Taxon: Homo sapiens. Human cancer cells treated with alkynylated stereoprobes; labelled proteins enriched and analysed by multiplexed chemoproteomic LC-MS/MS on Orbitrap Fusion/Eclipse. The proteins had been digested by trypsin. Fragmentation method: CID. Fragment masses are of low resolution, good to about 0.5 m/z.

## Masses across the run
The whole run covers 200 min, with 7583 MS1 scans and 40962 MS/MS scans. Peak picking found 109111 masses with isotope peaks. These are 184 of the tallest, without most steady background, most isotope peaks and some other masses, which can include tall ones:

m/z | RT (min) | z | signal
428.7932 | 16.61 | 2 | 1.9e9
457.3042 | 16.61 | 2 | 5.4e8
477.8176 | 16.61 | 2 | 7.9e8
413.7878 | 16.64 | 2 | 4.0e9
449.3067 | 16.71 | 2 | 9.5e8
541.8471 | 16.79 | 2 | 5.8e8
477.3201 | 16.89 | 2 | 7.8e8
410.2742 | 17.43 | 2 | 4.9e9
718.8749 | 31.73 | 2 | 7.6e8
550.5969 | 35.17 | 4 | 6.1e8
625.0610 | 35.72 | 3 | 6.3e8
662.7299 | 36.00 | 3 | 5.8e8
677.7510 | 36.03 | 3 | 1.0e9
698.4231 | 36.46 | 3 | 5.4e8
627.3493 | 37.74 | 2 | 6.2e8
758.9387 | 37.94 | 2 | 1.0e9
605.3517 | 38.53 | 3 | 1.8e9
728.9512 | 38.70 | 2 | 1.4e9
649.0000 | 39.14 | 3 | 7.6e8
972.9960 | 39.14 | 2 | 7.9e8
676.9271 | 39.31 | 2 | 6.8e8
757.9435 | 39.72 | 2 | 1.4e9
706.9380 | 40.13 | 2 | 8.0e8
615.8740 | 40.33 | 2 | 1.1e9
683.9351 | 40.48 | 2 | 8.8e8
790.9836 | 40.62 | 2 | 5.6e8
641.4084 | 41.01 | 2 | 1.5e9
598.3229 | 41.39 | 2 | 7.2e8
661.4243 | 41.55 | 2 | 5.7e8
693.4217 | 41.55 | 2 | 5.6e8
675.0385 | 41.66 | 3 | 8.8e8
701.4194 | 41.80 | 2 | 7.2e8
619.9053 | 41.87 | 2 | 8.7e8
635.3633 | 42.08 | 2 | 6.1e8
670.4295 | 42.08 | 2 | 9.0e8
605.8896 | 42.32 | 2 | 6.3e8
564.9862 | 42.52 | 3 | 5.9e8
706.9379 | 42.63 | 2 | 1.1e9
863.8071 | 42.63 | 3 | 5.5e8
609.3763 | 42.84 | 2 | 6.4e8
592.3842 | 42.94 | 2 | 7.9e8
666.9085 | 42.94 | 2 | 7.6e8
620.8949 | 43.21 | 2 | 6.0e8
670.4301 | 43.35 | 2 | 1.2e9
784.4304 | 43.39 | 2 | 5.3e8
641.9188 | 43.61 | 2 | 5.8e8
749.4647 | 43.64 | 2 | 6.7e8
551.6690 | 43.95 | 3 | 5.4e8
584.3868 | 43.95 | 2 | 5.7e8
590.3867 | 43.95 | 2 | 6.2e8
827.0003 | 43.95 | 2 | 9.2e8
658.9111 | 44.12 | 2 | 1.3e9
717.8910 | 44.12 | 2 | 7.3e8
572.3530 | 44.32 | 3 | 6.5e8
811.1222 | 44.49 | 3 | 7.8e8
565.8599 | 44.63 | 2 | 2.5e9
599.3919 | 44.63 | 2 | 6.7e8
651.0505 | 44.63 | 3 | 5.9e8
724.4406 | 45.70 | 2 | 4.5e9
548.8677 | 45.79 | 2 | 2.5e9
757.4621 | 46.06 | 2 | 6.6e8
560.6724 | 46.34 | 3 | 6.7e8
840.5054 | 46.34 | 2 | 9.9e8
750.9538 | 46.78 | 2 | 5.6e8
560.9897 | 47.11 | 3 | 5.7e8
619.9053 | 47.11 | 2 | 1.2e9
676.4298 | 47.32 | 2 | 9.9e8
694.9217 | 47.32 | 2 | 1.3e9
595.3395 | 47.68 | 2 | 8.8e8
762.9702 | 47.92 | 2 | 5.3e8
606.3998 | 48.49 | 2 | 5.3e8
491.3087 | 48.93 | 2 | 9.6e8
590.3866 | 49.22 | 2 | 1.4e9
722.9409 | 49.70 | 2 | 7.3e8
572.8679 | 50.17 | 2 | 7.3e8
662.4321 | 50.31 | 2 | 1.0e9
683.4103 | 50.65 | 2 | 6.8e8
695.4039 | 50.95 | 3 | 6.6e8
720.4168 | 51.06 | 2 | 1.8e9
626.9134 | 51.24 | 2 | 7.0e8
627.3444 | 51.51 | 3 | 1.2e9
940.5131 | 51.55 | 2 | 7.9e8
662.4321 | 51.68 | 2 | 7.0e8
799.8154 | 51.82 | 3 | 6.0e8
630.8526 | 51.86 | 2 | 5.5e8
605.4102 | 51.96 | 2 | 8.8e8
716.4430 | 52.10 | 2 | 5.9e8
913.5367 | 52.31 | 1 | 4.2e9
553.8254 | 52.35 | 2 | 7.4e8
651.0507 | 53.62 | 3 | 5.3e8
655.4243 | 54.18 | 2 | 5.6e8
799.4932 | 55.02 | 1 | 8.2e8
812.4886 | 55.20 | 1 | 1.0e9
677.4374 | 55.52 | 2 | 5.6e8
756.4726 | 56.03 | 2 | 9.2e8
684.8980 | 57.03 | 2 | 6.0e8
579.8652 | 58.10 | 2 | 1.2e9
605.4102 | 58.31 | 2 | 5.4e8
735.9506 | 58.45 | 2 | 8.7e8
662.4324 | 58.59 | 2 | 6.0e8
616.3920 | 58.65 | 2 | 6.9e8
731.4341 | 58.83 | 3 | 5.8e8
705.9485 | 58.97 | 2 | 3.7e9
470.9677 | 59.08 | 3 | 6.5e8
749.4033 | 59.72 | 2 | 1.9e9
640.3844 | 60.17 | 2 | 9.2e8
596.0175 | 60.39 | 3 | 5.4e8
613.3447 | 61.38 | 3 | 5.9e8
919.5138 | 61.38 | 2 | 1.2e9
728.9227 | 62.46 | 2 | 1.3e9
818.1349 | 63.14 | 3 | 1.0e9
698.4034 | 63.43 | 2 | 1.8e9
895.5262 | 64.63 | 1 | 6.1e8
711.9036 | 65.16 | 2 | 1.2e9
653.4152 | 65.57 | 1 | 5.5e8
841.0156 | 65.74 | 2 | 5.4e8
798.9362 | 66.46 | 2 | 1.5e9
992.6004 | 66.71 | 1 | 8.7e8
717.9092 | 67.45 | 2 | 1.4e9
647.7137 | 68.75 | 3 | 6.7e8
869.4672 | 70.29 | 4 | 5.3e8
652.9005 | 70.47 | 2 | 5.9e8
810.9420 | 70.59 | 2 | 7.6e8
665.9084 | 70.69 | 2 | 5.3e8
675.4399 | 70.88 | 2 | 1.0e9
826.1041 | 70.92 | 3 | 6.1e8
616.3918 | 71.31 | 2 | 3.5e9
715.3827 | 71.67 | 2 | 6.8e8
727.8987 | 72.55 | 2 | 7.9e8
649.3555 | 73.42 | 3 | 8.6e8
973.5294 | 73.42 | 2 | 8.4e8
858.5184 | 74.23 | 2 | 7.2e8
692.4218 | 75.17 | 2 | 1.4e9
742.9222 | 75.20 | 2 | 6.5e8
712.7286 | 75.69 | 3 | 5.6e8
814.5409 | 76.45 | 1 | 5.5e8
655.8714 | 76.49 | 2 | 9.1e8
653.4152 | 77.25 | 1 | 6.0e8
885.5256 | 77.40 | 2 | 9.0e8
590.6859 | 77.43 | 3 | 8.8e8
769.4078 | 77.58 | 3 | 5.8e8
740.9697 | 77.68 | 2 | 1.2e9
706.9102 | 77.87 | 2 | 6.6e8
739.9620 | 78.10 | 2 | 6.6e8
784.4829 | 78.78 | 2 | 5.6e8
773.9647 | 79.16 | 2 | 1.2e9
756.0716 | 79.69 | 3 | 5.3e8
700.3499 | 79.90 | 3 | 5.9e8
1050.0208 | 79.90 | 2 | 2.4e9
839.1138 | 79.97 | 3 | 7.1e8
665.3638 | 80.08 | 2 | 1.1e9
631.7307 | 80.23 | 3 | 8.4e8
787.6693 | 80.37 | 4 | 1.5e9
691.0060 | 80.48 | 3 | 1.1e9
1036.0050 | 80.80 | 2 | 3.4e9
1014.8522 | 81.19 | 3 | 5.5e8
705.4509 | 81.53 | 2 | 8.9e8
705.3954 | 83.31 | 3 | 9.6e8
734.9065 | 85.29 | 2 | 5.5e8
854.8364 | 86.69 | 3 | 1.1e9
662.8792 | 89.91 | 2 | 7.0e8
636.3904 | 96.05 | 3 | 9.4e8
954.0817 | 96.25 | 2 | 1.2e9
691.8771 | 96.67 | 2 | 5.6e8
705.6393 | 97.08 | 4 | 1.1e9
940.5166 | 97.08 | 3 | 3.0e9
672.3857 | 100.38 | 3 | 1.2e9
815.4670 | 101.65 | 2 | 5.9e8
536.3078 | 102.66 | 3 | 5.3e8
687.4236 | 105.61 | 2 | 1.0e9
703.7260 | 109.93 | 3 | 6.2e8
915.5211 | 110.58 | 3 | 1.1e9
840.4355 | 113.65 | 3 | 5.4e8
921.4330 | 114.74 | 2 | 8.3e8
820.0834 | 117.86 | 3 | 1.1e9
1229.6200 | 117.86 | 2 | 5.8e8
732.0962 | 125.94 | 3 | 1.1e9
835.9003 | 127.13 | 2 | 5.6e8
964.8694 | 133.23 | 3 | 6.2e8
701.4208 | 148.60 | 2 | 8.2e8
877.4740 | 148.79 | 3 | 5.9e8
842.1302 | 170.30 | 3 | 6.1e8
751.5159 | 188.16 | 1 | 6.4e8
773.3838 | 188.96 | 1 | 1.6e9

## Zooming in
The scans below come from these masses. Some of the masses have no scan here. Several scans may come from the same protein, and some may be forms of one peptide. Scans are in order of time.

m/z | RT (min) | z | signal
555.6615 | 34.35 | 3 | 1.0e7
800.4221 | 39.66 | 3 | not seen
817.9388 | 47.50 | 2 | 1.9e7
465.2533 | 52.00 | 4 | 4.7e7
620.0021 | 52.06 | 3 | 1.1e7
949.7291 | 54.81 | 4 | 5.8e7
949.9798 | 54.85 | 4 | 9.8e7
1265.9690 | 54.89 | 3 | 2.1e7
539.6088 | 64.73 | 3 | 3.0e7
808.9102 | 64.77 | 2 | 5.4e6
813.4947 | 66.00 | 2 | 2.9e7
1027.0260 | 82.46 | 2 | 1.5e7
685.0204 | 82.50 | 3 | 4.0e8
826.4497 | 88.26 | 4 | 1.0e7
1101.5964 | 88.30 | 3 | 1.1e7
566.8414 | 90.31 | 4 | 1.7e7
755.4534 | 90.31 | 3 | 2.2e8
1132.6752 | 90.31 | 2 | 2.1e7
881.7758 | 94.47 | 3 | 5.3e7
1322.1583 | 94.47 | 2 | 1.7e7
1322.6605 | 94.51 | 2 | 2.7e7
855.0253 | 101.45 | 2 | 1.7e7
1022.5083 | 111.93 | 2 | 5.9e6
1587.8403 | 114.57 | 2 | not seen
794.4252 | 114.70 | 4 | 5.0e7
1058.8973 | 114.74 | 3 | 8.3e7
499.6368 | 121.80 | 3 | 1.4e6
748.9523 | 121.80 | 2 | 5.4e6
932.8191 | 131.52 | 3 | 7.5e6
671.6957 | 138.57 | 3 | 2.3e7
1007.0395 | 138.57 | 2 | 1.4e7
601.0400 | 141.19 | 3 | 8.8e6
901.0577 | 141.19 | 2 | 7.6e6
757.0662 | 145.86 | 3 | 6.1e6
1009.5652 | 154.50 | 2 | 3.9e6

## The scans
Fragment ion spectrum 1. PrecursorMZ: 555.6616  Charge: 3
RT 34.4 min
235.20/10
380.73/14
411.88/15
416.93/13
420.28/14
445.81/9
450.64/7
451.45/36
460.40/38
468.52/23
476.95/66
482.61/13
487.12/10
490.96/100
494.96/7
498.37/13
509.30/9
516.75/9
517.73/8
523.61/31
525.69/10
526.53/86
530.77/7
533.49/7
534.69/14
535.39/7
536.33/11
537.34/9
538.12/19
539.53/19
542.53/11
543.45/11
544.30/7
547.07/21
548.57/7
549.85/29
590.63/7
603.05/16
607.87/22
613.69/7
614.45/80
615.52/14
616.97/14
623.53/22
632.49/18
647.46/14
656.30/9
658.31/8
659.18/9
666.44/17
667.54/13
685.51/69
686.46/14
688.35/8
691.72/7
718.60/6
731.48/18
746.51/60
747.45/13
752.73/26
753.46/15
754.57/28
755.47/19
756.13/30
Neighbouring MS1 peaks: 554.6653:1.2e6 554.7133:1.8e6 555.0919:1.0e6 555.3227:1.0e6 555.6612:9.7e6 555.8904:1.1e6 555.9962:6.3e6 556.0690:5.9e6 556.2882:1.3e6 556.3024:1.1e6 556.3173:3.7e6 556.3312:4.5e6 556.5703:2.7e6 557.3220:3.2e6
Peak annotations: [(411.88, "y4(2+)"), (420.28, "b1"), (451.45, "y1"), (460.40, "y5(2+)"), (490.96, "b6(2+)"), (526.53, "b7(2+)"), (533.49, "b2"), (607.87, "b8(2+)"), (614.45, "y2"), (615.52, "y2 13C"), (623.53, "y8(2+)"), (632.49, "b3"), (685.51, "y3"), (686.46, "y3 13C"), (746.51, "b4"), (747.45, "b4 13C")]
Candidates: {"(+304.21)-DIVNPHAYK(+304.21)": "99%"}
Source protein: Ubiquitin carboxyl-terminal hydrolase 34 (USP34, Q70CQ2)

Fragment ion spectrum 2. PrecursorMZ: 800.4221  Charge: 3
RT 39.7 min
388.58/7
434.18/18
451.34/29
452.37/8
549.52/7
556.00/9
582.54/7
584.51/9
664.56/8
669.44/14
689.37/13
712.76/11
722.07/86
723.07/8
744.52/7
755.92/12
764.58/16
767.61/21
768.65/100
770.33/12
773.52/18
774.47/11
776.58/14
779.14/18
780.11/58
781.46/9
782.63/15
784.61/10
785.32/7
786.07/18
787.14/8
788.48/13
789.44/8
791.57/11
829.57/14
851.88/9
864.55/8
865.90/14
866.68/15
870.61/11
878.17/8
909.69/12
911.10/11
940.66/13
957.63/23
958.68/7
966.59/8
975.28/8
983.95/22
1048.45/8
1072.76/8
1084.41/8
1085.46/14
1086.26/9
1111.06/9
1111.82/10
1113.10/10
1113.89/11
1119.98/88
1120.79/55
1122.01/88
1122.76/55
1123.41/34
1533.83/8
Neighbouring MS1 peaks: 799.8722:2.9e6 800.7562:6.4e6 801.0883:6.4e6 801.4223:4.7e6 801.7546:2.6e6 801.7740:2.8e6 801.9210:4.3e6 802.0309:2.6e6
Peak annotations: [(434.18, "b1 or b2(2+)"), (451.34, "y1"), (452.37, "y1 13C"), (556.00, "b4(2+)"), (582.54, "y2"), (584.51, "b5(2+)"), (664.56, "b6(2+)"), (669.44, "y3"), (722.07, "b7(2+)"), (767.61, "y10(2+)"), (786.07, "b8(2+)"), (829.57, "y4"), (865.90, "b9(2+)"), (866.68, "b2"), (909.69, "b10(2+)"), (957.63, "y5"), (958.68, "y5 13C"), (975.28, "b11(2+)"), (983.95, "y11(2+)"), (1072.76, "y6"), (1533.83, "y10")]
Candidates: {"(+304.21)-EK(+304.21)PFGC(+57.02)DQC(+57.02)SMK(+304.21)": "99%"}
Source protein: Zinc finger protein 281 (ZNF281, Q9Y2X9)

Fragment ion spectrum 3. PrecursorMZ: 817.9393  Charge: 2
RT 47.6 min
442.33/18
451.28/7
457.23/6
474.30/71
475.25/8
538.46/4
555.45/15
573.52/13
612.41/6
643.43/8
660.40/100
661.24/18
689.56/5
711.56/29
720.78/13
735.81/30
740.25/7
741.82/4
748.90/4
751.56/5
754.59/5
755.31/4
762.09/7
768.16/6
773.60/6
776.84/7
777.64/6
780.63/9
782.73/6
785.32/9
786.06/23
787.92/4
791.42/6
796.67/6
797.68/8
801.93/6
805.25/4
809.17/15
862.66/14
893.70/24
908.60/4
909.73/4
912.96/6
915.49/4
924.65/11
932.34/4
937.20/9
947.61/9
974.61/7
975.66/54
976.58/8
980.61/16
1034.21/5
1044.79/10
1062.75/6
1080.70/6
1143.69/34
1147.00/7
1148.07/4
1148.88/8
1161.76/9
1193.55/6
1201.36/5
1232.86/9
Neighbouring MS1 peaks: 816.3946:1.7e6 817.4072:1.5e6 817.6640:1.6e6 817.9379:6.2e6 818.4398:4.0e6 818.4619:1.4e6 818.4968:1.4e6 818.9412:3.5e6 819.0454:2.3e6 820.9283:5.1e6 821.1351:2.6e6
Peak annotations: [(442.33, "b1"), (474.30, "y4"), (475.25, "y4 13C"), (555.45, "b2"), (573.52, "y5"), (612.41, "b3"), (643.43, "y6-NH3"), (660.40, "y6"), (661.24, "y6 13C"), (711.56, "b4"), (773.60, "y7"), (809.17, "p-H2O(2+)"), (862.66, "b5"), (924.65, "y8"), (947.61, "a6"), (975.66, "b6"), (976.58, "b6 13C"), (1044.79, "b7-H2O"), (1080.70, "y10"), (1143.69, "b8-H2O"), (1161.76, "b8"), (1232.86, "b9")]
Candidates: {"(+304.21)-HIGVC(+47.98)ISVANNR": "45%", "(+304.21)-HLGVC(+47.98)ISVANNR": "45%"}
Source protein: Heterogeneous nuclear ribonucleoprotein Q (SYNCRIP, O60506) (or a close relative)

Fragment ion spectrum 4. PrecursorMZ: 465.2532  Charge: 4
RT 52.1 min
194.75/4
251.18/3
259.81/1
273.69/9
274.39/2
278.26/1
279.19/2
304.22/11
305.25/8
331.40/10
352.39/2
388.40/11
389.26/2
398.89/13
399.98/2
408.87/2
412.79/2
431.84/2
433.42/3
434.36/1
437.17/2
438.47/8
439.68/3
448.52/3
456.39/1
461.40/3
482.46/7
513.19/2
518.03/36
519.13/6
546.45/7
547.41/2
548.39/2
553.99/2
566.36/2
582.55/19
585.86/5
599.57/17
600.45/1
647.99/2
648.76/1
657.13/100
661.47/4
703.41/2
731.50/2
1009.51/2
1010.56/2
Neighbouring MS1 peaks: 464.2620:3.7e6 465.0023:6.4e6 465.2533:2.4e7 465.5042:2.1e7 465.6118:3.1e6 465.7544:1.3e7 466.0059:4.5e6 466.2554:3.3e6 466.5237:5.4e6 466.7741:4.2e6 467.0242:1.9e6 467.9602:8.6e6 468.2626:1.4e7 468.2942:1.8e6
Peak annotations: [(273.69, "b2(2+)"), (304.22, "y2"), (331.40, "b3(2+)"), (352.39, "y5(2+)"), (412.79, "b4(2+)"), (438.47, "y10(3+)"), (448.52, "b5(2+)"), (482.46, "y7(2+)"), (518.03, "y8(2+)"), (546.45, "b2"), (547.41, "b2 13C"), (566.36, "y4"), (582.55, "y11(3+)"), (599.57, "y9(2+)"), (657.13, "y10(2+)"), (661.47, "b3")]
Candidates: {"LK(+304.21)DYAFIHFDER": "99%"}
Source protein: Heterogeneous nuclear ribonucleoprotein Q (SYNCRIP, O60506)

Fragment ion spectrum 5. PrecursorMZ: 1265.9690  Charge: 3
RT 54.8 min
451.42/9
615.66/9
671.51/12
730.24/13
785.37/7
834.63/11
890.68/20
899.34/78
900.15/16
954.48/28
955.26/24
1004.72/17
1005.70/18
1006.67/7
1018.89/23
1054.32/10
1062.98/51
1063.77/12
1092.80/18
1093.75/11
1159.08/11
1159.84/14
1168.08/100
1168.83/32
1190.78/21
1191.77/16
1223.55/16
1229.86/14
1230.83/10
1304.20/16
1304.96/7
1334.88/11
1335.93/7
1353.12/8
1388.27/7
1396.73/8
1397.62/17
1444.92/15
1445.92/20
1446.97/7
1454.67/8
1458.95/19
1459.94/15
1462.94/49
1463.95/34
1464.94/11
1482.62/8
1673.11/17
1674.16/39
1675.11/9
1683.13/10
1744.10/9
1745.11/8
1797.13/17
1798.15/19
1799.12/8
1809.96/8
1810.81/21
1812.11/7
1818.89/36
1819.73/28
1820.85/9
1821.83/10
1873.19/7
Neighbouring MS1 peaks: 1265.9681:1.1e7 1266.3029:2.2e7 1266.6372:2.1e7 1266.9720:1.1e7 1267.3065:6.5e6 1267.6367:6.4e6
Peak annotations: [(451.42, "y1"), (615.66, "y8(2+)"), (671.51, "y3"), (730.24, "y11(2+)"), (834.63, "y4"), (890.68, "b5"), (899.34, "y14(2+)"), (1004.72, "b6"), (1005.70, "y6"), (1006.67, "y6 13C"), (1062.98, "y17(2+)"), (1092.80, "y7"), (1093.75, "y7 13C"), (1168.08, "y19(2+)"), (1190.78, "b7"), (1191.77, "b7 13C"), (1229.86, "y8"), (1334.88, "b9"), (1335.93, "b9 13C"), (1353.12, "b22(2+)"), (1444.92, "b10-H2O or y24-H2O(2+)"), (1445.92, "b10-NH3"), (1446.97, "b10-NH3 13C"), (1458.95, "y11"), (1459.94, "y11 13C"), (1462.94, "b10"), (1463.95, "b10 13C"), (1673.11, "b12"), (1744.10, "b13"), (1745.11, "b13 13C"), (1797.13, "y14"), (1798.15, "y14 13C")]
Candidates: {"(+304.21)-QTNNQNWGSQPIAQQPLQGGDHSGNYGYK(+304.21)": "99%"}
Source protein: Heterogeneous nuclear ribonucleoprotein Q (SYNCRIP, O60506)

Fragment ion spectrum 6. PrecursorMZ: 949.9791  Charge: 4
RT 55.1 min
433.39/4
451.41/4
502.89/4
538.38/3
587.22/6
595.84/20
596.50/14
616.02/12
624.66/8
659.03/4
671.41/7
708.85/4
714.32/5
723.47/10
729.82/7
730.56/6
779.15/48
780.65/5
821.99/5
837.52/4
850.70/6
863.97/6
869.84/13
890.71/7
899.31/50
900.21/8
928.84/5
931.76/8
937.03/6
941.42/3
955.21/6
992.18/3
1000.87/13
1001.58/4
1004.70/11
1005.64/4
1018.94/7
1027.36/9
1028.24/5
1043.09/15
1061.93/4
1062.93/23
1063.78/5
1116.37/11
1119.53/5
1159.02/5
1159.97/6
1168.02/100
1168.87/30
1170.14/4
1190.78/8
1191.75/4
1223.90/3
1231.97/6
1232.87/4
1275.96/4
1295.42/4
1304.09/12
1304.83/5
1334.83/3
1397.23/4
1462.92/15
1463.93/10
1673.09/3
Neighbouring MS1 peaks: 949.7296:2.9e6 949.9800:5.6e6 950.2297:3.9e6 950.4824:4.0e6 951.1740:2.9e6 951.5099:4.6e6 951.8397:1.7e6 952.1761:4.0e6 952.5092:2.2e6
Against scan 5, this peptide measures about 1.00 Da heavier. Shared peaks include scan 5's b9, b10, b12, y1, y3, y14(2+), y17(2+) and y19(2+).
Peak annotations: [(433.39, "b1"), (451.41, "y1"), (596.50, "y2-H2O"), (671.41, "y3"), (779.15, "y19(3+)"), (850.70, "y13(2+)"), (890.71, "b5"), (899.31, "y14(2+)"), (937.03, "b14(2+)"), (992.18, "b15-H2O(2+)"), (1000.87, "b15(2+)"), (1004.70, "b6"), (1062.93, "y17(2+)"), (1168.02, "y19(2+)"), (1190.78, "b7"), (1191.75, "b7 13C"), (1304.09, "y22(2+)"), (1334.83, "b9"), (1462.92, "b10"), (1463.93, "b10 13C"), (1673.09, "b12")]
Candidates: {"(+304.21)-QTNNQNWGSQPIAQ(+0.98)QPLQGGDHSGNYGYK(+304.21)": "55%", "(+304.21)-QTNNQNWGSQPIAQQPLQ(+0.98)GGDHSGNYGYK(+304.21)": "15%", "(+304.21)-QTNNQNWGSQPIAQQ(+0.98)PLQGGDHSGNYGYK(+304.21)": "15%"}
Source protein: Heterogeneous nuclear ribonucleoprotein Q (SYNCRIP, O60506)

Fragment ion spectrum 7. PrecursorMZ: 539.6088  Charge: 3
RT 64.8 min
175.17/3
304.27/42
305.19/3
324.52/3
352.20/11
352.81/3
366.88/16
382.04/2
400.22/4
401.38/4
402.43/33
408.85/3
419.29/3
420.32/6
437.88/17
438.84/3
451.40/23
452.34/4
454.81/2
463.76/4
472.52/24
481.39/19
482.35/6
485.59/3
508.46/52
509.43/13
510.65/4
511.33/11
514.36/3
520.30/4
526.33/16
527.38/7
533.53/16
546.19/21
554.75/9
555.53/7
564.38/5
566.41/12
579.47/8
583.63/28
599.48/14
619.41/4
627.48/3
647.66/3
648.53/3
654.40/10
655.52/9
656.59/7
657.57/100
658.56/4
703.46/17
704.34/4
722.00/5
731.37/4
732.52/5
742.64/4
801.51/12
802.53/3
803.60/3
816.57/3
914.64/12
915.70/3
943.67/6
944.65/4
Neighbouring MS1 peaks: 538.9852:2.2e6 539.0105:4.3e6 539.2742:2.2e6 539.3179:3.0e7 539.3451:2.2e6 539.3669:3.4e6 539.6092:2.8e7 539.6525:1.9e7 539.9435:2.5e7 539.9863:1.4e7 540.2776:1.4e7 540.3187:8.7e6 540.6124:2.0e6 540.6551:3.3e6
Against scan 4, the neutral mass is about 241.18 Da lighter. The peaks in common include that scan's y2, y4, y5(2+) and y9(2+). Shifted by that mass: scan 4's b3 to 420.32 (b1 here).
Peak annotations: [(175.17, "y1"), (304.27, "y2"), (352.20, "y5(2+)"), (408.85, "y6(2+)"), (419.29, "y3"), (420.32, "b1"), (526.33, "b6(2+)"), (566.41, "y4"), (599.48, "y9(2+)"), (654.40, "b3"), (657.57, "b8(2+)"), (703.46, "y5"), (704.34, "y5 13C"), (722.00, "b9(2+)"), (801.51, "b4"), (802.53, "b4 13C"), (816.57, "y6"), (914.64, "b5"), (915.70, "b5 13C")]
Candidates: {"(+304.21)-DYAFIHFDER": "99%"}
Source protein: Heterogeneous nuclear ribonucleoprotein Q (SYNCRIP, O60506)

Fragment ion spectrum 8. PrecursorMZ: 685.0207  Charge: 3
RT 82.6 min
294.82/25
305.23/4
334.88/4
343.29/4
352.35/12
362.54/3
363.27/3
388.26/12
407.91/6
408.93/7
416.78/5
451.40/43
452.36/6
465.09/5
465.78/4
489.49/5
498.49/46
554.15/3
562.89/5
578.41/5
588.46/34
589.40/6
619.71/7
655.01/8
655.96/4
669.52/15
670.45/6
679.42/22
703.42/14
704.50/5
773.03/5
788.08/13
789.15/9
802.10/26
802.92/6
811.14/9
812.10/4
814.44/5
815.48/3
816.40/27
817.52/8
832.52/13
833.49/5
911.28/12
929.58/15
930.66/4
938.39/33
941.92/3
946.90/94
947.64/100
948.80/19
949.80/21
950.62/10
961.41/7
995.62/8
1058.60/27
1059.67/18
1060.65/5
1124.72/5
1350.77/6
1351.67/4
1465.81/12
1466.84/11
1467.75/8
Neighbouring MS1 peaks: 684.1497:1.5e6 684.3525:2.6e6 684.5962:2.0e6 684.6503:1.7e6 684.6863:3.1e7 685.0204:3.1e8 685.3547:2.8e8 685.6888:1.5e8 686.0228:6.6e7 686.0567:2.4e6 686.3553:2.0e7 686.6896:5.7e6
Peak annotations: [(294.82, "y2(2+)"), (352.35, "y3(2+)"), (416.78, "y4(2+)"), (451.40, "y1"), (452.36, "y1 13C"), (489.49, "y5-H2O(2+)"), (498.49, "y5(2+)"), (562.89, "y6(2+)"), (588.46, "y2"), (589.40, "y2 13C"), (669.52, "b3"), (670.45, "b3 13C"), (679.42, "p-H2O(3+)"), (703.42, "y3"), (704.50, "y3 13C"), (773.03, "y9(2+)"), (802.10, "b10(2+)"), (814.44, "y4-H2O"), (816.40, "b4"), (817.52, "b4 13C"), (832.52, "y4"), (833.49, "y4 13C"), (929.58, "b5"), (930.66, "b5 13C"), (995.62, "y5"), (1058.60, "b6"), (1059.67, "b6 13C"), (1124.72, "y6"), (1350.77, "b8"), (1351.67, "b8 13C"), (1465.81, "b9"), (1466.84, "b9 13C")]
Candidates: {"(+304.21)-GFC(+57.02)FLEYEDHK(+304.21)": "99%"}
Source protein: Heterogeneous nuclear ribonucleoprotein Q (SYNCRIP, O60506) (or a close relative)

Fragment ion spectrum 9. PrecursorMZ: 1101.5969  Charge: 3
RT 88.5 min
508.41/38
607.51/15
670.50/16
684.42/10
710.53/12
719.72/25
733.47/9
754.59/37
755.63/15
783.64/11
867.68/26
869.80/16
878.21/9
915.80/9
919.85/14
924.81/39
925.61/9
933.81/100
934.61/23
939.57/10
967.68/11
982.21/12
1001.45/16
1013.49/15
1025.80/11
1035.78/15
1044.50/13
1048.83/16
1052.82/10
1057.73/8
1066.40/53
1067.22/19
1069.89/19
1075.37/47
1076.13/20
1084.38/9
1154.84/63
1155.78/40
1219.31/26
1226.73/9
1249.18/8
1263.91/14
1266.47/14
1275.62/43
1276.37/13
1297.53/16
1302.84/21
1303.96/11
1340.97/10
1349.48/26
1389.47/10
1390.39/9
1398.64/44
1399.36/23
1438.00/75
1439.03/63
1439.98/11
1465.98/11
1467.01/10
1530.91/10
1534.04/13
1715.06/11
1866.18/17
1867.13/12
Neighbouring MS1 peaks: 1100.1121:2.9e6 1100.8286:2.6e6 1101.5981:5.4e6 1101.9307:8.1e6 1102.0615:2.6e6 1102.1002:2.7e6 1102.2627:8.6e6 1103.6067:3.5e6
Peak annotations: [(508.41, "y2"), (607.51, "y3"), (710.53, "b4"), (719.72, "y11(2+)"), (733.47, "b11(2+)"), (754.59, "y4"), (755.63, "y4 13C"), (783.64, "y12(2+)"), (867.68, "y5"), (869.80, "b14(2+)"), (919.85, "y15(2+)"), (924.81, "b15-H2O(2+)"), (933.81, "b15(2+)"), (982.21, "b16(2+)"), (1001.45, "y16(2+)"), (1025.80, "b17(2+)"), (1066.40, "b18-H2O(2+)"), (1075.37, "b18(2+)"), (1154.84, "y8"), (1155.78, "y8 13C"), (1266.47, "b22-H2O(2+)"), (1275.62, "b22(2+)"), (1297.53, "y22(2+)"), (1302.84, "b10"), (1303.96, "b10 13C"), (1340.97, "y10"), (1389.47, "b24-H2O(2+)"), (1398.64, "b24(2+)"), (1438.00, "y11"), (1439.03, "y11 13C"), (1465.98, "b11"), (1467.01, "b11 13C"), (1866.18, "b15"), (1867.13, "b15 13C")]
Candidates: {"K(+304.21)YGGPPPDSVYSGQQPSVGTEIFVGK(+304.21)": "95%"}
Source protein: Heterogeneous nuclear ribonucleoprotein Q (SYNCRIP, O60506)

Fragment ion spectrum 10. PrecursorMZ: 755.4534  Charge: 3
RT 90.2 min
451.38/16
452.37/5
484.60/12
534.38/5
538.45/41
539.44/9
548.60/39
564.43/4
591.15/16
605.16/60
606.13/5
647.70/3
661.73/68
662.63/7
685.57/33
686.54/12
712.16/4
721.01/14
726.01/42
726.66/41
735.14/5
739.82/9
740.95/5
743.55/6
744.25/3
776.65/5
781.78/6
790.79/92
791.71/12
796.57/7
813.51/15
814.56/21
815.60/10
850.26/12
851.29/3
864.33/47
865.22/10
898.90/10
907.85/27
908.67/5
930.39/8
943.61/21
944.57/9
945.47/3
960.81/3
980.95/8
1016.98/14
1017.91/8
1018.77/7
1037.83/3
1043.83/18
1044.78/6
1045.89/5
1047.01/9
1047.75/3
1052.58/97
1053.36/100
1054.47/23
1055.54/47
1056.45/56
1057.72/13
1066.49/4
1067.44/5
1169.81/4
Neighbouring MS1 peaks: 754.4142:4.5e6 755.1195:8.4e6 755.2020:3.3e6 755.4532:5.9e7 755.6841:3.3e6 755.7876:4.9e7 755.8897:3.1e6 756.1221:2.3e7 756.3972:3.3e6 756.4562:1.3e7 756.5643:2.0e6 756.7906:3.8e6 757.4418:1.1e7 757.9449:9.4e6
Peak annotations: [(451.38, "y1"), (452.37, "y1 13C"), (484.60, "b3(2+)"), (538.45, "y2"), (539.44, "y2 13C"), (548.60, "b4(2+)"), (605.16, "b5(2+)"), (661.73, "b6(2+)"), (685.57, "y3"), (686.54, "y3 13C"), (726.01, "b7(2+)"), (790.79, "b8(2+)"), (796.57, "y4-H2O"), (814.56, "y4"), (815.60, "y4 13C"), (864.33, "b9(2+)"), (907.85, "b10(2+)"), (943.61, "y5"), (944.57, "y5 13C"), (1169.81, "y7")]
Candidates: {"(+304.21)-TK(+304.21)EQILEEFSK(+304.21)": "99%"}
Source protein: Heterogeneous nuclear ribonucleoprotein Q (SYNCRIP, O60506)

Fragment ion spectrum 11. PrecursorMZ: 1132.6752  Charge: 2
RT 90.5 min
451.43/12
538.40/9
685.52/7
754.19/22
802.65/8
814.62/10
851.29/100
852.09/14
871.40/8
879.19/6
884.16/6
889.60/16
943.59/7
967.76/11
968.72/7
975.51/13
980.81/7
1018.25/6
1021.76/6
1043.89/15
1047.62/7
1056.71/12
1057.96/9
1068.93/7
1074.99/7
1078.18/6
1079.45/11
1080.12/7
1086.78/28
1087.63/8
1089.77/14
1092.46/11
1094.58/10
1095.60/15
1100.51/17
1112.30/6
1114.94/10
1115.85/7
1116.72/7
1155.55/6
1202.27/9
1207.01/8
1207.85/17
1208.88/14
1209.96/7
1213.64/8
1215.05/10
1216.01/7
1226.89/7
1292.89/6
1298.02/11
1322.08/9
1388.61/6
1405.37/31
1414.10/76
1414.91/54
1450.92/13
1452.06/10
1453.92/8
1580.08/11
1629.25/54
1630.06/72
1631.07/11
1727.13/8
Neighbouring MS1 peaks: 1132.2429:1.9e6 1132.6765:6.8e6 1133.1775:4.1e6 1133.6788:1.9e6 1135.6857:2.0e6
The same neutral mass as scan 10, in a different charge state and at about the same time. The peaks in common include scan 10's y1, y2, y3, y4 and y5.
Peak annotations: [(451.43, "y1"), (538.40, "y2"), (685.52, "y3"), (814.62, "y4"), (943.59, "y5"), (967.76, "b3"), (968.72, "b3 13C"), (1056.71, "y6"), (1208.88, "b5"), (1209.96, "b5 13C"), (1298.02, "y8"), (1322.08, "b6"), (1450.92, "b7"), (1452.06, "b7 13C"), (1580.08, "b8"), (1727.13, "b9")]
Candidates: {"(+304.21)-TK(+304.21)EQILEEFSK(+304.21)": "90%"}
Source protein: Heterogeneous nuclear ribonucleoprotein Q (SYNCRIP, O60506)

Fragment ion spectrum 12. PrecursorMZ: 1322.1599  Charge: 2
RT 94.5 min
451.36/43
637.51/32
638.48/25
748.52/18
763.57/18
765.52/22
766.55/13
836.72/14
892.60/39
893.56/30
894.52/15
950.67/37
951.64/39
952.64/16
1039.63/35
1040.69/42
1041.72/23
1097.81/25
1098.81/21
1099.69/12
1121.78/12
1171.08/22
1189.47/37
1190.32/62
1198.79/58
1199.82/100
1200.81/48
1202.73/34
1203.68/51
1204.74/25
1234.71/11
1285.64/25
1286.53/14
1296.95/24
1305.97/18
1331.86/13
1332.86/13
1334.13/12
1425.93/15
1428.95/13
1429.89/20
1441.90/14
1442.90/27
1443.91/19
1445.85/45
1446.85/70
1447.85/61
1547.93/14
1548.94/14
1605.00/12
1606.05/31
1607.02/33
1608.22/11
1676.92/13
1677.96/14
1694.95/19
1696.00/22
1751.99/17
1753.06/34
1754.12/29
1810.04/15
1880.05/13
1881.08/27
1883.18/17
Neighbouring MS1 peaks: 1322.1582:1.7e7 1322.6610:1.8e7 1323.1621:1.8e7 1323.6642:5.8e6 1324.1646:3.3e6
Peak annotations: [(451.36, "y1"), (637.51, "y2"), (748.52, "y3-NH3"), (763.57, "b4"), (765.52, "y3"), (766.55, "y3 13C"), (892.60, "b5"), (950.67, "y5"), (1039.63, "b6"), (1097.81, "y6"), (1098.81, "y6 13C"), (1198.79, "y7"), (1202.73, "b7"), (1441.90, "y9"), (1445.85, "b9"), (1605.00, "y10"), (1676.92, "b11-NH3"), (1677.96, "b11-NH3 13C"), (1751.99, "y11"), (1881.08, "y12")]
Candidates: {"(+304.21)-SENQEFYQDTFGQQWK(+304.21)": "99%"}
Source protein: Heterogeneous nuclear ribonucleoprotein Q (SYNCRIP, O60506)

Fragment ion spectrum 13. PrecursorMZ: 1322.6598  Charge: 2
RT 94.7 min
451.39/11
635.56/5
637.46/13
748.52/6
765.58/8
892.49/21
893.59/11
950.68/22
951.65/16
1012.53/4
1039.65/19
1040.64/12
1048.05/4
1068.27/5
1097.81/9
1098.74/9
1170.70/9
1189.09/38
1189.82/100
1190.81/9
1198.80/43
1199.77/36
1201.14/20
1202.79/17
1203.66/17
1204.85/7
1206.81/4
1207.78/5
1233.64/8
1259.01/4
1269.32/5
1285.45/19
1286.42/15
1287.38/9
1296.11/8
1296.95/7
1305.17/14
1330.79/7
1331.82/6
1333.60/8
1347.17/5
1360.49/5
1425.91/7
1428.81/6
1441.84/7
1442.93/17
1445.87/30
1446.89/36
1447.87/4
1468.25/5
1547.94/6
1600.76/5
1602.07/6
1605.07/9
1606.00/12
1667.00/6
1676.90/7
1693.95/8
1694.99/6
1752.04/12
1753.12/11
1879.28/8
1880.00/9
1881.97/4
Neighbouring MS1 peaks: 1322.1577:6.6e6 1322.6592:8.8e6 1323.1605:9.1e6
Peak annotations: [(451.39, "y1"), (635.56, "b3"), (637.46, "y2"), (748.52, "y3-NH3"), (765.58, "y3"), (892.49, "b5"), (950.68, "y5"), (951.65, "y5 13C"), (1039.65, "b6"), (1040.64, "b6 13C"), (1097.81, "y6"), (1198.80, "y7"), (1199.77, "y7 13C"), (1202.79, "b7"), (1330.79, "b8"), (1331.82, "b8 13C"), (1428.81, "b9-NH3"), (1441.84, "y9"), (1445.87, "b9"), (1605.07, "y10"), (1676.90, "b11-NH3"), (1693.95, "b11"), (1694.99, "b11 13C"), (1752.04, "y11"), (1753.12, "y11 13C")]
Candidates: {"(+304.21)-SENQEFYQDTFGQQWK(+304.21) at M+1": "95%"}
Source protein: Heterogeneous nuclear ribonucleoprotein Q (SYNCRIP, O60506)

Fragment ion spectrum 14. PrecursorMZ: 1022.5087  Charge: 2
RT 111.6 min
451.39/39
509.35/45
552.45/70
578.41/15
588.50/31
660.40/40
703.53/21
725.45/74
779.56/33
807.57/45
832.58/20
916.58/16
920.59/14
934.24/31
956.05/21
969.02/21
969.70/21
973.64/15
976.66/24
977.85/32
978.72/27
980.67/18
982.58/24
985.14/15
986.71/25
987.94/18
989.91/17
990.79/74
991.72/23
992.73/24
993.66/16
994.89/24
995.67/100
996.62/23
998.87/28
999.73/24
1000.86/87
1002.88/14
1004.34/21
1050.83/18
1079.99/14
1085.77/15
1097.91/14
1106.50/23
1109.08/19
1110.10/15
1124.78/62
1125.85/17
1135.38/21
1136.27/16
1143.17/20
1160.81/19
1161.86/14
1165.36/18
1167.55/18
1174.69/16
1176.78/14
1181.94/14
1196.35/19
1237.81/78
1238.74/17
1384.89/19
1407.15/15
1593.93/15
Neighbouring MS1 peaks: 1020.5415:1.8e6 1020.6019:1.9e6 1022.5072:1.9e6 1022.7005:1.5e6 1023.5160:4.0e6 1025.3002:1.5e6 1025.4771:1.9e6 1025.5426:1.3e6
Relative to scan 8, the neutral mass is about 9.04 Da lighter. Recurring here: scan 8's y1, y2, y3, y4, y5 and y6. Moved by the same mass: scan 8's b3 to 660.40, b4 to 807.57, b5 to 920.59.
Peak annotations: [(451.39, "y1"), (509.35, "b2"), (588.50, "y2"), (660.40, "b3"), (703.53, "y3"), (779.56, "a4"), (807.57, "b4"), (832.58, "y4"), (920.59, "b5"), (995.67, "y5"), (996.62, "y5 13C"), (1124.78, "y6"), (1125.85, "y6 13C"), (1237.81, "y7"), (1238.74, "y7 13C"), (1384.89, "y8"), (1593.93, "b10")]
Candidates: {"(+304.21)-GFC(+47.98)FLEYEDHK(+304.21)": "90%"}
Source protein: Heterogeneous nuclear ribonucleoprotein Q (SYNCRIP, O60506) (or a close relative)

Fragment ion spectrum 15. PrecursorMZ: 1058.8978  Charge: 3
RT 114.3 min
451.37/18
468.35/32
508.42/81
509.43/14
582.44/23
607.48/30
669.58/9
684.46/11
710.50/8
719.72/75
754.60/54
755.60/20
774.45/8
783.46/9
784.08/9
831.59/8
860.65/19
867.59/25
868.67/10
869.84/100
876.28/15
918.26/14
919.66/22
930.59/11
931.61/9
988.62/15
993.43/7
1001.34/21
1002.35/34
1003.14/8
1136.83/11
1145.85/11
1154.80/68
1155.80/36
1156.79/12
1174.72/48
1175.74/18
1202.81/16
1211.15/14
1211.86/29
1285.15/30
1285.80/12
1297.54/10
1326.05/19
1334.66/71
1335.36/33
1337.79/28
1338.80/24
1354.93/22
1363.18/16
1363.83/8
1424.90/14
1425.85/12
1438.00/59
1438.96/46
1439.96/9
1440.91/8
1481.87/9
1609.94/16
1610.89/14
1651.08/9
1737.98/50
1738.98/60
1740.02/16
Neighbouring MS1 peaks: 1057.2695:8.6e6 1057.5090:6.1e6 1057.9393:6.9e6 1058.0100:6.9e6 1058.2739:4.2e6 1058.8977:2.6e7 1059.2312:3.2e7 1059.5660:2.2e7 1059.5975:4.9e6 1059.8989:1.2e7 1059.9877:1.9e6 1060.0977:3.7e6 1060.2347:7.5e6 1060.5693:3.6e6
Against scan 9, this peptide measures about 128.10 Da lighter. The peaks in common include scan 9's y5, y8, y11, y11(2+), y12(2+), y15(2+), y16(2+) and y22(2+). Shifted by that mass, divided by the ion's charge: that scan's b4 to 582.44 (b3 here), b10 to 1174.72 (b9 here), b11 to 1337.79 (b10 here), b11(2+) to 669.58 (b10(2+) here), b15 to 1737.98 (b14 here).
Peak annotations: [(451.37, "y1"), (468.35, "b1"), (508.42, "y2"), (509.43, "y2 13C"), (582.44, "b3"), (607.48, "y3"), (669.58, "b10(2+)"), (710.50, "y11-H2O(2+)"), (719.72, "y11(2+)"), (754.60, "y4"), (755.60, "y4 13C"), (774.45, "y12-H2O(2+)"), (783.46, "y12(2+)"), (860.65, "b14-H2O(2+)"), (867.59, "y5"), (868.67, "y5 13C"), (869.84, "b14(2+)"), (876.28, "y14(2+)"), (918.26, "b15(2+)"), (919.66, "y15(2+)"), (988.62, "b7"), (1001.34, "y16(2+)"), (1002.35, "b17-H2O(2+)"), (1136.83, "y8-H2O"), (1145.85, "b20-H2O(2+)"), (1154.80, "y8"), (1155.80, "y8 13C"), (1174.72, "b9"), (1175.74, "b9 13C"), (1211.15, "b21(2+)"), (1297.54, "y22(2+)"), (1326.05, "y23(2+)"), (1334.66, "b23(2+)"), (1337.79, "b10"), (1338.80, "b10 13C"), (1424.90, "b11"), (1425.85, "b11 13C"), (1438.00, "y11"), (1438.96, "y11 13C"), (1481.87, "b12"), (1609.94, "b13"), (1610.89, "b13 13C"), (1737.98, "b14"), (1738.98, "b14 13C")]
Candidates: {"(+304.21)-YGGPPPDSVYSGQQPSVGTEIFVGK(+304.21)": "99%"}
Source protein: Heterogeneous nuclear ribonucleoprotein Q (SYNCRIP, O60506)

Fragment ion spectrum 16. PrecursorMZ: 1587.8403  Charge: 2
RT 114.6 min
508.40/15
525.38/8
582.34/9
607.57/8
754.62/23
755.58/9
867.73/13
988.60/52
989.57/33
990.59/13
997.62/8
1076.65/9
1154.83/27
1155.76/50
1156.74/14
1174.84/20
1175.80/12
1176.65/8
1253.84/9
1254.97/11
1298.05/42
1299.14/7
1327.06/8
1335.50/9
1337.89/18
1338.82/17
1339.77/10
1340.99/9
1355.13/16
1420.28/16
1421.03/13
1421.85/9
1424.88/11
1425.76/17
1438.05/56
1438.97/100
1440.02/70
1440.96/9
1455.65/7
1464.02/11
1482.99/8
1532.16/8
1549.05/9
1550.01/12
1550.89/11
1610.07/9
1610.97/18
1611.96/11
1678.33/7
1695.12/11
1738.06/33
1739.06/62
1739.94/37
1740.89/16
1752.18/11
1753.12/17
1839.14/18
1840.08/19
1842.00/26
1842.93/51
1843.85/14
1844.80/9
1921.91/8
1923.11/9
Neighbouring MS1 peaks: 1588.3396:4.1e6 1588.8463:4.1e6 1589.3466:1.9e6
Same neutral mass as scan 15, at another charge and at about the same time. Shared peaks include that scan's b13, b14, y2, y3, y4, y5, y8 and y11.
Peak annotations: [(508.40, "y2"), (525.38, "b2"), (607.57, "y3"), (754.62, "y4"), (755.58, "y4 13C"), (867.73, "y5"), (988.60, "b7"), (989.57, "b7 13C"), (1154.83, "y8"), (1174.84, "b9"), (1175.80, "b9 13C"), (1253.84, "y9"), (1337.89, "b10"), (1338.82, "b10 13C"), (1340.99, "y10"), (1421.03, "y11-NH3"), (1421.85, "y11-NH3 13C"), (1424.88, "b11"), (1438.05, "y11"), (1549.05, "y12-NH3"), (1610.07, "b13"), (1738.06, "b14")]
Candidates: {"(+304.21)-YGGPPPDSVYSGQQPSVGTEIFVGK(+304.21)": "99%"}
Source protein: Heterogeneous nuclear ribonucleoprotein Q (SYNCRIP, O60506)

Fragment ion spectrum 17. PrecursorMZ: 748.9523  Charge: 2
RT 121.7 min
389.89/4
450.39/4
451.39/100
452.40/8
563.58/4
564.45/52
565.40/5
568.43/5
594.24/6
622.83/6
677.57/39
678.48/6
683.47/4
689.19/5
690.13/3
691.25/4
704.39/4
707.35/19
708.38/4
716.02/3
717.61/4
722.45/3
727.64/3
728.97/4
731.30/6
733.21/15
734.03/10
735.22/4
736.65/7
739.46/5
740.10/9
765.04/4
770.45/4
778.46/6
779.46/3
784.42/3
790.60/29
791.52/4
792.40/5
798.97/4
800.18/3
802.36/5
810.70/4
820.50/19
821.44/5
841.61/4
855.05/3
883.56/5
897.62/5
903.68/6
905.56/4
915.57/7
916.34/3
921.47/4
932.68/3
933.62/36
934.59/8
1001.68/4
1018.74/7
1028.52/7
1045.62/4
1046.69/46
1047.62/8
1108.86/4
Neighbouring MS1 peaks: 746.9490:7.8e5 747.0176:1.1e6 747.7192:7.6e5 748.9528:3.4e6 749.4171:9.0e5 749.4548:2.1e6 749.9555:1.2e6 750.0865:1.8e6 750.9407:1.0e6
Peak annotations: [(451.39, "y1"), (564.45, "y2"), (565.40, "y2 13C"), (594.24, "b5"), (677.57, "y3"), (678.48, "y3 13C"), (707.35, "b6"), (708.38, "b6 13C"), (740.10, "p-H2O(2+)"), (790.60, "y4"), (791.52, "y4 13C"), (802.36, "b7-H2O"), (820.50, "b7"), (821.44, "b7 13C"), (903.68, "y5"), (905.56, "a8"), (915.57, "b8-H2O"), (933.62, "b8"), (934.59, "b8 13C"), (1001.68, "y6-NH3"), (1018.74, "y6"), (1028.52, "b9-H2O"), (1046.69, "b9"), (1047.62, "b9 13C")]
Candidates: {"YSDIDIILLK(+304.21)": "99%"}
Source protein: Transportin-1 (TNPO1, Q92973)

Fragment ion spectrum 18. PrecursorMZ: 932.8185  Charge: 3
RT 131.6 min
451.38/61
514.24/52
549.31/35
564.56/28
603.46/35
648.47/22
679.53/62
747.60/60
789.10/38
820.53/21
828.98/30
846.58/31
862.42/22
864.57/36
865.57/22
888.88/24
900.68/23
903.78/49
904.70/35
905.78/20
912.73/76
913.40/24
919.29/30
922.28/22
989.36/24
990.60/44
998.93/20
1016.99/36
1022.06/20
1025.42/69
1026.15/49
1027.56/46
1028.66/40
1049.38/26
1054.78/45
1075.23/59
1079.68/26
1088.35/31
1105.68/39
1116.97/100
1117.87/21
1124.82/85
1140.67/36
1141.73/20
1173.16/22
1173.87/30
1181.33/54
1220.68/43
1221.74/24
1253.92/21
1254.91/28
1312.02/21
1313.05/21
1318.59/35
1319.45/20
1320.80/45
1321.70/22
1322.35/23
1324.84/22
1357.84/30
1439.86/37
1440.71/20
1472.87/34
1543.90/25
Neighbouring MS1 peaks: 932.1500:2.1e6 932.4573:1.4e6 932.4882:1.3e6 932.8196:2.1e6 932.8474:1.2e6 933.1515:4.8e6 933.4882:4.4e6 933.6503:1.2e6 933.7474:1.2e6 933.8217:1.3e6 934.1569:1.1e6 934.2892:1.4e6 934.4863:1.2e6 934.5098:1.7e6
Peak annotations: [(549.31, "y4"), (603.46, "b3"), (648.47, "y5"), (679.53, "y11(2+)"), (747.60, "y6"), (789.10, "b11(2+)"), (828.98, "y14(2+)"), (846.58, "b12(2+) or b5-H2O"), (862.42, "y7"), (864.57, "b5"), (865.57, "b5 13C"), (990.60, "y8"), (1025.42, "b15(2+)"), (1027.56, "b6"), (1075.23, "b16(2+)"), (1105.68, "y9"), (1124.82, "b17(2+)"), (1140.67, "b7"), (1141.73, "b7 13C"), (1181.33, "b18(2+)"), (1220.68, "y10"), (1221.74, "y10 13C"), (1253.92, "b8"), (1254.91, "b19(2+)"), (1312.02, "b20(2+)"), (1324.84, "b9"), (1357.84, "y11"), (1439.86, "b10"), (1440.71, "b10 13C"), (1472.87, "y12"), (1543.90, "y13")]
Candidates: {"(+304.21)-NIAFNYILADHDDQDVVLFNR": "99%"}
Source protein: Ubiquitin carboxyl-terminal hydrolase 34 (USP34, Q70CQ2)

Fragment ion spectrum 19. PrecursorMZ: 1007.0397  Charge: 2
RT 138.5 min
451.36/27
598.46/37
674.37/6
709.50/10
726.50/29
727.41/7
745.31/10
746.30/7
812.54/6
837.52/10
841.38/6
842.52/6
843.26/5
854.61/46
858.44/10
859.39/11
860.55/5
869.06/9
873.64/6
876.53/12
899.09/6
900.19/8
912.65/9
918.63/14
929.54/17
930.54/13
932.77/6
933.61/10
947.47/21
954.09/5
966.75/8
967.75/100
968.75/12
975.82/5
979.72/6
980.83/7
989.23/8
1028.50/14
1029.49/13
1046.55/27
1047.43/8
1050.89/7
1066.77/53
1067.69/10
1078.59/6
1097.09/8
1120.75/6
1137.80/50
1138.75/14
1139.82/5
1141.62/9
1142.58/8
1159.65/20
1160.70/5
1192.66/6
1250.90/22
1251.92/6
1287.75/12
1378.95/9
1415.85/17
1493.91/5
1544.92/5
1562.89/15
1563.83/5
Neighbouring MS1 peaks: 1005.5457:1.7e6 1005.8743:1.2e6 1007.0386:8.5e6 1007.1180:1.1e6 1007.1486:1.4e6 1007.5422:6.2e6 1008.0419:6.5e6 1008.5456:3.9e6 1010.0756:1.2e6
Peak annotations: [(451.36, "y1"), (598.46, "y2"), (674.37, "b6-H2O"), (709.50, "y3-NH3"), (726.50, "y3"), (727.41, "y3 13C"), (745.31, "b7-H2O"), (837.52, "y4-NH3"), (854.61, "y4"), (858.44, "b8-H2O"), (859.39, "b8-NH3"), (860.55, "b8-NH3 13C"), (869.06, "y13(2+)"), (876.53, "b8"), (929.54, "b9-H2O"), (930.54, "b9-H2O 13C"), (933.61, "y14-H2O(2+)"), (947.47, "b9"), (967.75, "y5"), (968.75, "y5 13C"), (1028.50, "b10-H2O"), (1046.55, "b10"), (1047.43, "b10 13C"), (1066.77, "y6"), (1067.69, "y6 13C"), (1120.75, "y7-NH3"), (1137.80, "y7"), (1138.75, "y7 13C"), (1141.62, "b11-H2O"), (1159.65, "b11"), (1160.70, "b11 13C"), (1250.90, "y8"), (1251.92, "y8 13C"), (1287.75, "b12"), (1378.95, "y10"), (1415.85, "b13"), (1493.91, "y11"), (1544.92, "b14-H2O"), (1562.89, "b14"), (1563.83, "b14 13C")]
Candidates: {"EFNEDGALAVLQQFK(+304.21)": "99%"}
Source protein: Heterogeneous nuclear ribonucleoprotein Q (SYNCRIP, O60506)

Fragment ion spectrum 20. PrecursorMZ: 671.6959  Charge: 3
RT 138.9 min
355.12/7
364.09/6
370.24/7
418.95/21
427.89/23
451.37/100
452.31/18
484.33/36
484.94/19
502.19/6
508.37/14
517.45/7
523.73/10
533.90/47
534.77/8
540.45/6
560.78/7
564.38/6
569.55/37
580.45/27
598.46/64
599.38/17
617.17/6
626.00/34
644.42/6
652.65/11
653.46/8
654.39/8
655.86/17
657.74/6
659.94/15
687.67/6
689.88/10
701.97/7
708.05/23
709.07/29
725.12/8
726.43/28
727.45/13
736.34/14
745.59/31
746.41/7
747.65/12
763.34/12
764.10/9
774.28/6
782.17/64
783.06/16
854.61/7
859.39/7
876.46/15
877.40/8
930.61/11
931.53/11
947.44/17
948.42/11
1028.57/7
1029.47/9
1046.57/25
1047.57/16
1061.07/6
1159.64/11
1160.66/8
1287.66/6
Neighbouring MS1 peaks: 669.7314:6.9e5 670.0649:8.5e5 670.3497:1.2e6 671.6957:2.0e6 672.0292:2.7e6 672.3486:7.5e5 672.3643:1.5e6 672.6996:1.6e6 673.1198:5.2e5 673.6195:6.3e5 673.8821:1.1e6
Same neutral mass as scan 19, in a different charge state and at about the same time. The peaks in common include that scan's b9, b10, b11, b12, y1, y2, y3 and y4.
Peak annotations: [(427.89, "y4(2+)"), (451.37, "y1"), (452.31, "y1 13C"), (484.33, "y5(2+)"), (502.19, "b4-H2O"), (523.73, "b10(2+)"), (533.90, "y6(2+)"), (569.55, "y7(2+)"), (580.45, "b11(2+) or y2-H2O"), (598.46, "y2"), (599.38, "y2 13C"), (626.00, "y8(2+)"), (644.42, "b12(2+)"), (689.88, "y10(2+)"), (726.43, "y3"), (727.45, "y3 13C"), (747.65, "y11(2+)"), (763.34, "b7"), (782.17, "b14(2+)"), (854.61, "y4"), (859.39, "b8-NH3"), (876.46, "b8"), (877.40, "b8 13C"), (947.44, "b9"), (948.42, "b9 13C"), (1028.57, "b10-H2O"), (1029.47, "b10-NH3"), (1046.57, "b10"), (1047.57, "b10 13C"), (1159.64, "b11"), (1160.66, "b11 13C"), (1287.66, "b12")]
Candidates: {"EFNEDGALAVLQQFK(+304.21)": "99%"}
Source protein: Heterogeneous nuclear ribonucleoprotein Q (SYNCRIP, O60506)

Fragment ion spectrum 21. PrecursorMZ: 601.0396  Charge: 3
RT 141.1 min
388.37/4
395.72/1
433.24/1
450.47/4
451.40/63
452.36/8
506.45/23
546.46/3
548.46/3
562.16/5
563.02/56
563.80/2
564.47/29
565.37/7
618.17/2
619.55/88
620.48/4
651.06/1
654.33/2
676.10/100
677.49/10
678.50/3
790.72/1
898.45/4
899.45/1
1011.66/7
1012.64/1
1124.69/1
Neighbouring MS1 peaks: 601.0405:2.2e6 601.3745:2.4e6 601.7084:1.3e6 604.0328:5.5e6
Against scan 17, the neutral mass is about 304.21 Da heavier. Shared peaks include scan 17's y1, y2 and y3. Moved by the same mass: scan 17's b5 to 898.45, b6 to 1011.66, b7 to 1124.69.
Peak annotations: [(451.40, "y1"), (506.45, "b6(2+)"), (546.46, "y2-H2O"), (563.02, "b7(2+)"), (564.47, "y2"), (565.37, "y2 13C"), (619.55, "b8(2+)"), (676.10, "b9(2+)"), (677.49, "y3"), (678.50, "y3 13C"), (898.45, "b5"), (899.45, "b5 13C"), (1011.66, "b6"), (1012.64, "b6 13C"), (1124.69, "b7")]
Candidates: {"(+304.21)-YSDIDIILLK(+304.21)": "99%"}
Source protein: Transportin-1 (TNPO1, Q92973)

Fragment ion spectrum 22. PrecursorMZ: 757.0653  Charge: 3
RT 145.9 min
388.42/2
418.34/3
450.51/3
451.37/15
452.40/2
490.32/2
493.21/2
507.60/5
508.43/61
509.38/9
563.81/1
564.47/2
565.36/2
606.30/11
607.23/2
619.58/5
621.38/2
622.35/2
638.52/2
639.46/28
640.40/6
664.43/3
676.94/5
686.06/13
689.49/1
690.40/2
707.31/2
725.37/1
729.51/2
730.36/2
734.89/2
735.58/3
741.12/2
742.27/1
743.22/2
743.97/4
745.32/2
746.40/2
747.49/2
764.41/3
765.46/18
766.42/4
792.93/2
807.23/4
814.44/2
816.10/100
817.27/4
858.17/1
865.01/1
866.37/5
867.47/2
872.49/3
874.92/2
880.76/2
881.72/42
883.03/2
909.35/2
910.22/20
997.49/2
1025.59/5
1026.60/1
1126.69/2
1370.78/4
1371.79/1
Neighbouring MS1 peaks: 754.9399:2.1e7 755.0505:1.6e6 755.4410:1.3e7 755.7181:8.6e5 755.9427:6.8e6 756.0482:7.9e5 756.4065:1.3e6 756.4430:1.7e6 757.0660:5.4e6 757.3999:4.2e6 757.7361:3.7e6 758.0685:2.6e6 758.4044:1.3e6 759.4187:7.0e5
Peak annotations: [(418.34, "b1"), (450.51, "y5(2+)"), (451.37, "y1"), (452.40, "y1 13C"), (490.32, "y2-H2O"), (508.43, "y2"), (509.38, "y2 13C"), (619.58, "b8-H2O(2+)"), (639.46, "y3"), (640.40, "y3 13C"), (664.43, "b3"), (676.94, "b9-H2O(2+)"), (686.06, "b9(2+)"), (735.58, "y4-NH3"), (743.97, "y10-H2O(2+)"), (765.46, "b4"), (766.42, "b4 13C"), (816.10, "b11(2+)"), (872.49, "b12-H2O(2+)"), (881.72, "b12(2+)"), (910.22, "b13(2+)"), (1025.59, "b6"), (1026.60, "b6 13C"), (1370.78, "b9"), (1371.79, "b9 13C")]
Candidates: {"(+304.21)-LDMTPYTEDFLMGK(+304.21)": "99%"}
Source protein: Ubiquitin carboxyl-terminal hydrolase 34 (USP34, Q70CQ2)

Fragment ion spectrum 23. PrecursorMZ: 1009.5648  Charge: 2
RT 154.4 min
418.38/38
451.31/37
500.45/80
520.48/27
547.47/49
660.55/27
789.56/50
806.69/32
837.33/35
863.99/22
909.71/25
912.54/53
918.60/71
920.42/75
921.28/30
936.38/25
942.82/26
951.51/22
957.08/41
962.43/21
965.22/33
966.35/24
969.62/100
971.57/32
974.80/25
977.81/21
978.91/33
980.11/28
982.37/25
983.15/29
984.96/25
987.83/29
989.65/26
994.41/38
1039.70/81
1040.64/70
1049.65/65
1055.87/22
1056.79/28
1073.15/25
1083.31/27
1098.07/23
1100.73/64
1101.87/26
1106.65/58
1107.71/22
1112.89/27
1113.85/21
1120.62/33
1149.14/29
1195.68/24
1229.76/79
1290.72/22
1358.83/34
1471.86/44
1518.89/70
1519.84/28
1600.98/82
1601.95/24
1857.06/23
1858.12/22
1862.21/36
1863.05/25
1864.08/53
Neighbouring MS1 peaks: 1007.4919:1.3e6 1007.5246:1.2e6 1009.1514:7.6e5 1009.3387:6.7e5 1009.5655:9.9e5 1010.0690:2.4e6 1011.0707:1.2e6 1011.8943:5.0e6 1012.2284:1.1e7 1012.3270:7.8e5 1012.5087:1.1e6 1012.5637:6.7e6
Peak annotations: [(418.38, "b1"), (500.45, "y4"), (547.47, "b2"), (660.55, "b3"), (789.56, "b4"), (912.54, "y8"), (918.60, "b5"), (969.62, "y9"), (1049.65, "b6"), (1100.73, "y10"), (1101.87, "y10 13C"), (1106.65, "b7"), (1107.71, "b7 13C"), (1229.76, "y11"), (1290.72, "b9"), (1358.83, "y12"), (1471.86, "y13"), (1518.89, "b11"), (1519.84, "b11 13C"), (1600.98, "y14"), (1601.95, "y14 13C")]
Candidates: {"(+304.21)-IELEEMGPSLDLVLR": "99%"}
Source protein: Ribosome production factor 2 homolog (RPF2, Q9H7B2)

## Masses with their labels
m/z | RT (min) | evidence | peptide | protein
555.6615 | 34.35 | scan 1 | (+304.21)-DIVNPHAYK(+304.21) | USP34
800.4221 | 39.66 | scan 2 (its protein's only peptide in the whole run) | (+304.21)-EK(+304.21)PFGC(+57.02)DQC(+57.02)SMK(+304.21) | ZNF281 (rests on one peptide)
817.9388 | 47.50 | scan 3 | (+304.21)-HIGVC(+47.98)ISVANNR (I or L uncertain) | SYNCRIP (or a close relative)
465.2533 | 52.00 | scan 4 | LK(+304.21)DYAFIHFDER | SYNCRIP
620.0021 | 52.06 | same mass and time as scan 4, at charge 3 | LK(+304.21)DYAFIHFDER | SYNCRIP
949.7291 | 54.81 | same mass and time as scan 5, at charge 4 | (+304.21)-QTNNQNWGSQPIAQQPLQGGDHSGNYGYK(+304.21) | SYNCRIP
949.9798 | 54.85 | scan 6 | (+304.21)-QTNNQNWGSQPIAQ(+0.98)QPLQGGDHSGNYGYK(+304.21) (site uncertain) | SYNCRIP
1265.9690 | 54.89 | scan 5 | (+304.21)-QTNNQNWGSQPIAQQPLQGGDHSGNYGYK(+304.21) | SYNCRIP
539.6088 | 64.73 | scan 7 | (+304.21)-DYAFIHFDER | SYNCRIP
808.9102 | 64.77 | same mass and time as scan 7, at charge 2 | (+304.21)-DYAFIHFDER | SYNCRIP
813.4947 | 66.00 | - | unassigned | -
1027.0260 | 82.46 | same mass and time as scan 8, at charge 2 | (+304.21)-GFC(+57.02)FLEYEDHK(+304.21) | SYNCRIP (or a close relative)
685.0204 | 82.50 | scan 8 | (+304.21)-GFC(+57.02)FLEYEDHK(+304.21) | SYNCRIP (or a close relative)
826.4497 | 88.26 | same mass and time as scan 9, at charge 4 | K(+304.21)YGGPPPDSVYSGQQPSVGTEIFVGK(+304.21) | SYNCRIP
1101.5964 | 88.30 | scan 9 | K(+304.21)YGGPPPDSVYSGQQPSVGTEIFVGK(+304.21) | SYNCRIP
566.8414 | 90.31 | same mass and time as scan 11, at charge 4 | (+304.21)-TK(+304.21)EQILEEFSK(+304.21) | SYNCRIP
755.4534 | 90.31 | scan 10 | (+304.21)-TK(+304.21)EQILEEFSK(+304.21) | SYNCRIP
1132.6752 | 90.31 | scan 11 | (+304.21)-TK(+304.21)EQILEEFSK(+304.21) | SYNCRIP
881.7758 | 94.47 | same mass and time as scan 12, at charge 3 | (+304.21)-SENQEFYQDTFGQQWK(+304.21) | SYNCRIP
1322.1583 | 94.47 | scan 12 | (+304.21)-SENQEFYQDTFGQQWK(+304.21) | SYNCRIP
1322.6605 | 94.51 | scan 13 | (+304.21)-SENQEFYQDTFGQQWK(+304.21) at M+1 | SYNCRIP
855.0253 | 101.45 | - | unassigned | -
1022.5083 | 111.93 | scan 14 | (+304.21)-GFC(+47.98)FLEYEDHK(+304.21) | SYNCRIP (or a close relative)
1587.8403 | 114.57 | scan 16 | (+304.21)-YGGPPPDSVYSGQQPSVGTEIFVGK(+304.21) | SYNCRIP
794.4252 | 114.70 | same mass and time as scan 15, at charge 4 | (+304.21)-YGGPPPDSVYSGQQPSVGTEIFVGK(+304.21) | SYNCRIP
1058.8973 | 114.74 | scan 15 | (+304.21)-YGGPPPDSVYSGQQPSVGTEIFVGK(+304.21) | SYNCRIP
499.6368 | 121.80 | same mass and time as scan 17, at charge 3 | YSDIDIILLK(+304.21) | TNPO1
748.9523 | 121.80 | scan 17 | YSDIDIILLK(+304.21) | TNPO1
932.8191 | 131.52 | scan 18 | (+304.21)-NIAFNYILADHDDQDVVLFNR | USP34
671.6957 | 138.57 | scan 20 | EFNEDGALAVLQQFK(+304.21) | SYNCRIP
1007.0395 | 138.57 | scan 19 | EFNEDGALAVLQQFK(+304.21) | SYNCRIP
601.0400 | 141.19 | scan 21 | (+304.21)-YSDIDIILLK(+304.21) | TNPO1
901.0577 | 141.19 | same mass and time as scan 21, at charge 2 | (+304.21)-YSDIDIILLK(+304.21) | TNPO1
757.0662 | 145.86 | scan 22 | (+304.21)-LDMTPYTEDFLMGK(+304.21) | USP34
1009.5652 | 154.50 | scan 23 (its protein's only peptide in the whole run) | (+304.21)-IELEEMGPSLDLVLR | RPF2 (rests on one peptide)

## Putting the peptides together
- Scans 1, 18 and 22: 3 peptides of Ubiquitin carboxyl-terminal hydrolase 34 (USP34, Q70CQ2). These scans cover residues 2113-2126, 2171-2179 and 2828-2848 of its 3546 residues.
- Scans 3, 4, 5, 6, 7, 8, 9, 10, 11, 12, 13, 14, 15, 16, 19 and 20: 10 peptides of Heterogeneous nuclear ribonucleoprotein Q (SYNCRIP, O60506). These scans cover residues 67-81, 143-168, 233-244, 255-265, 287-297, 370-381 and 579-623 of its 623 residues. 2 of the peptides could also come from a close relative.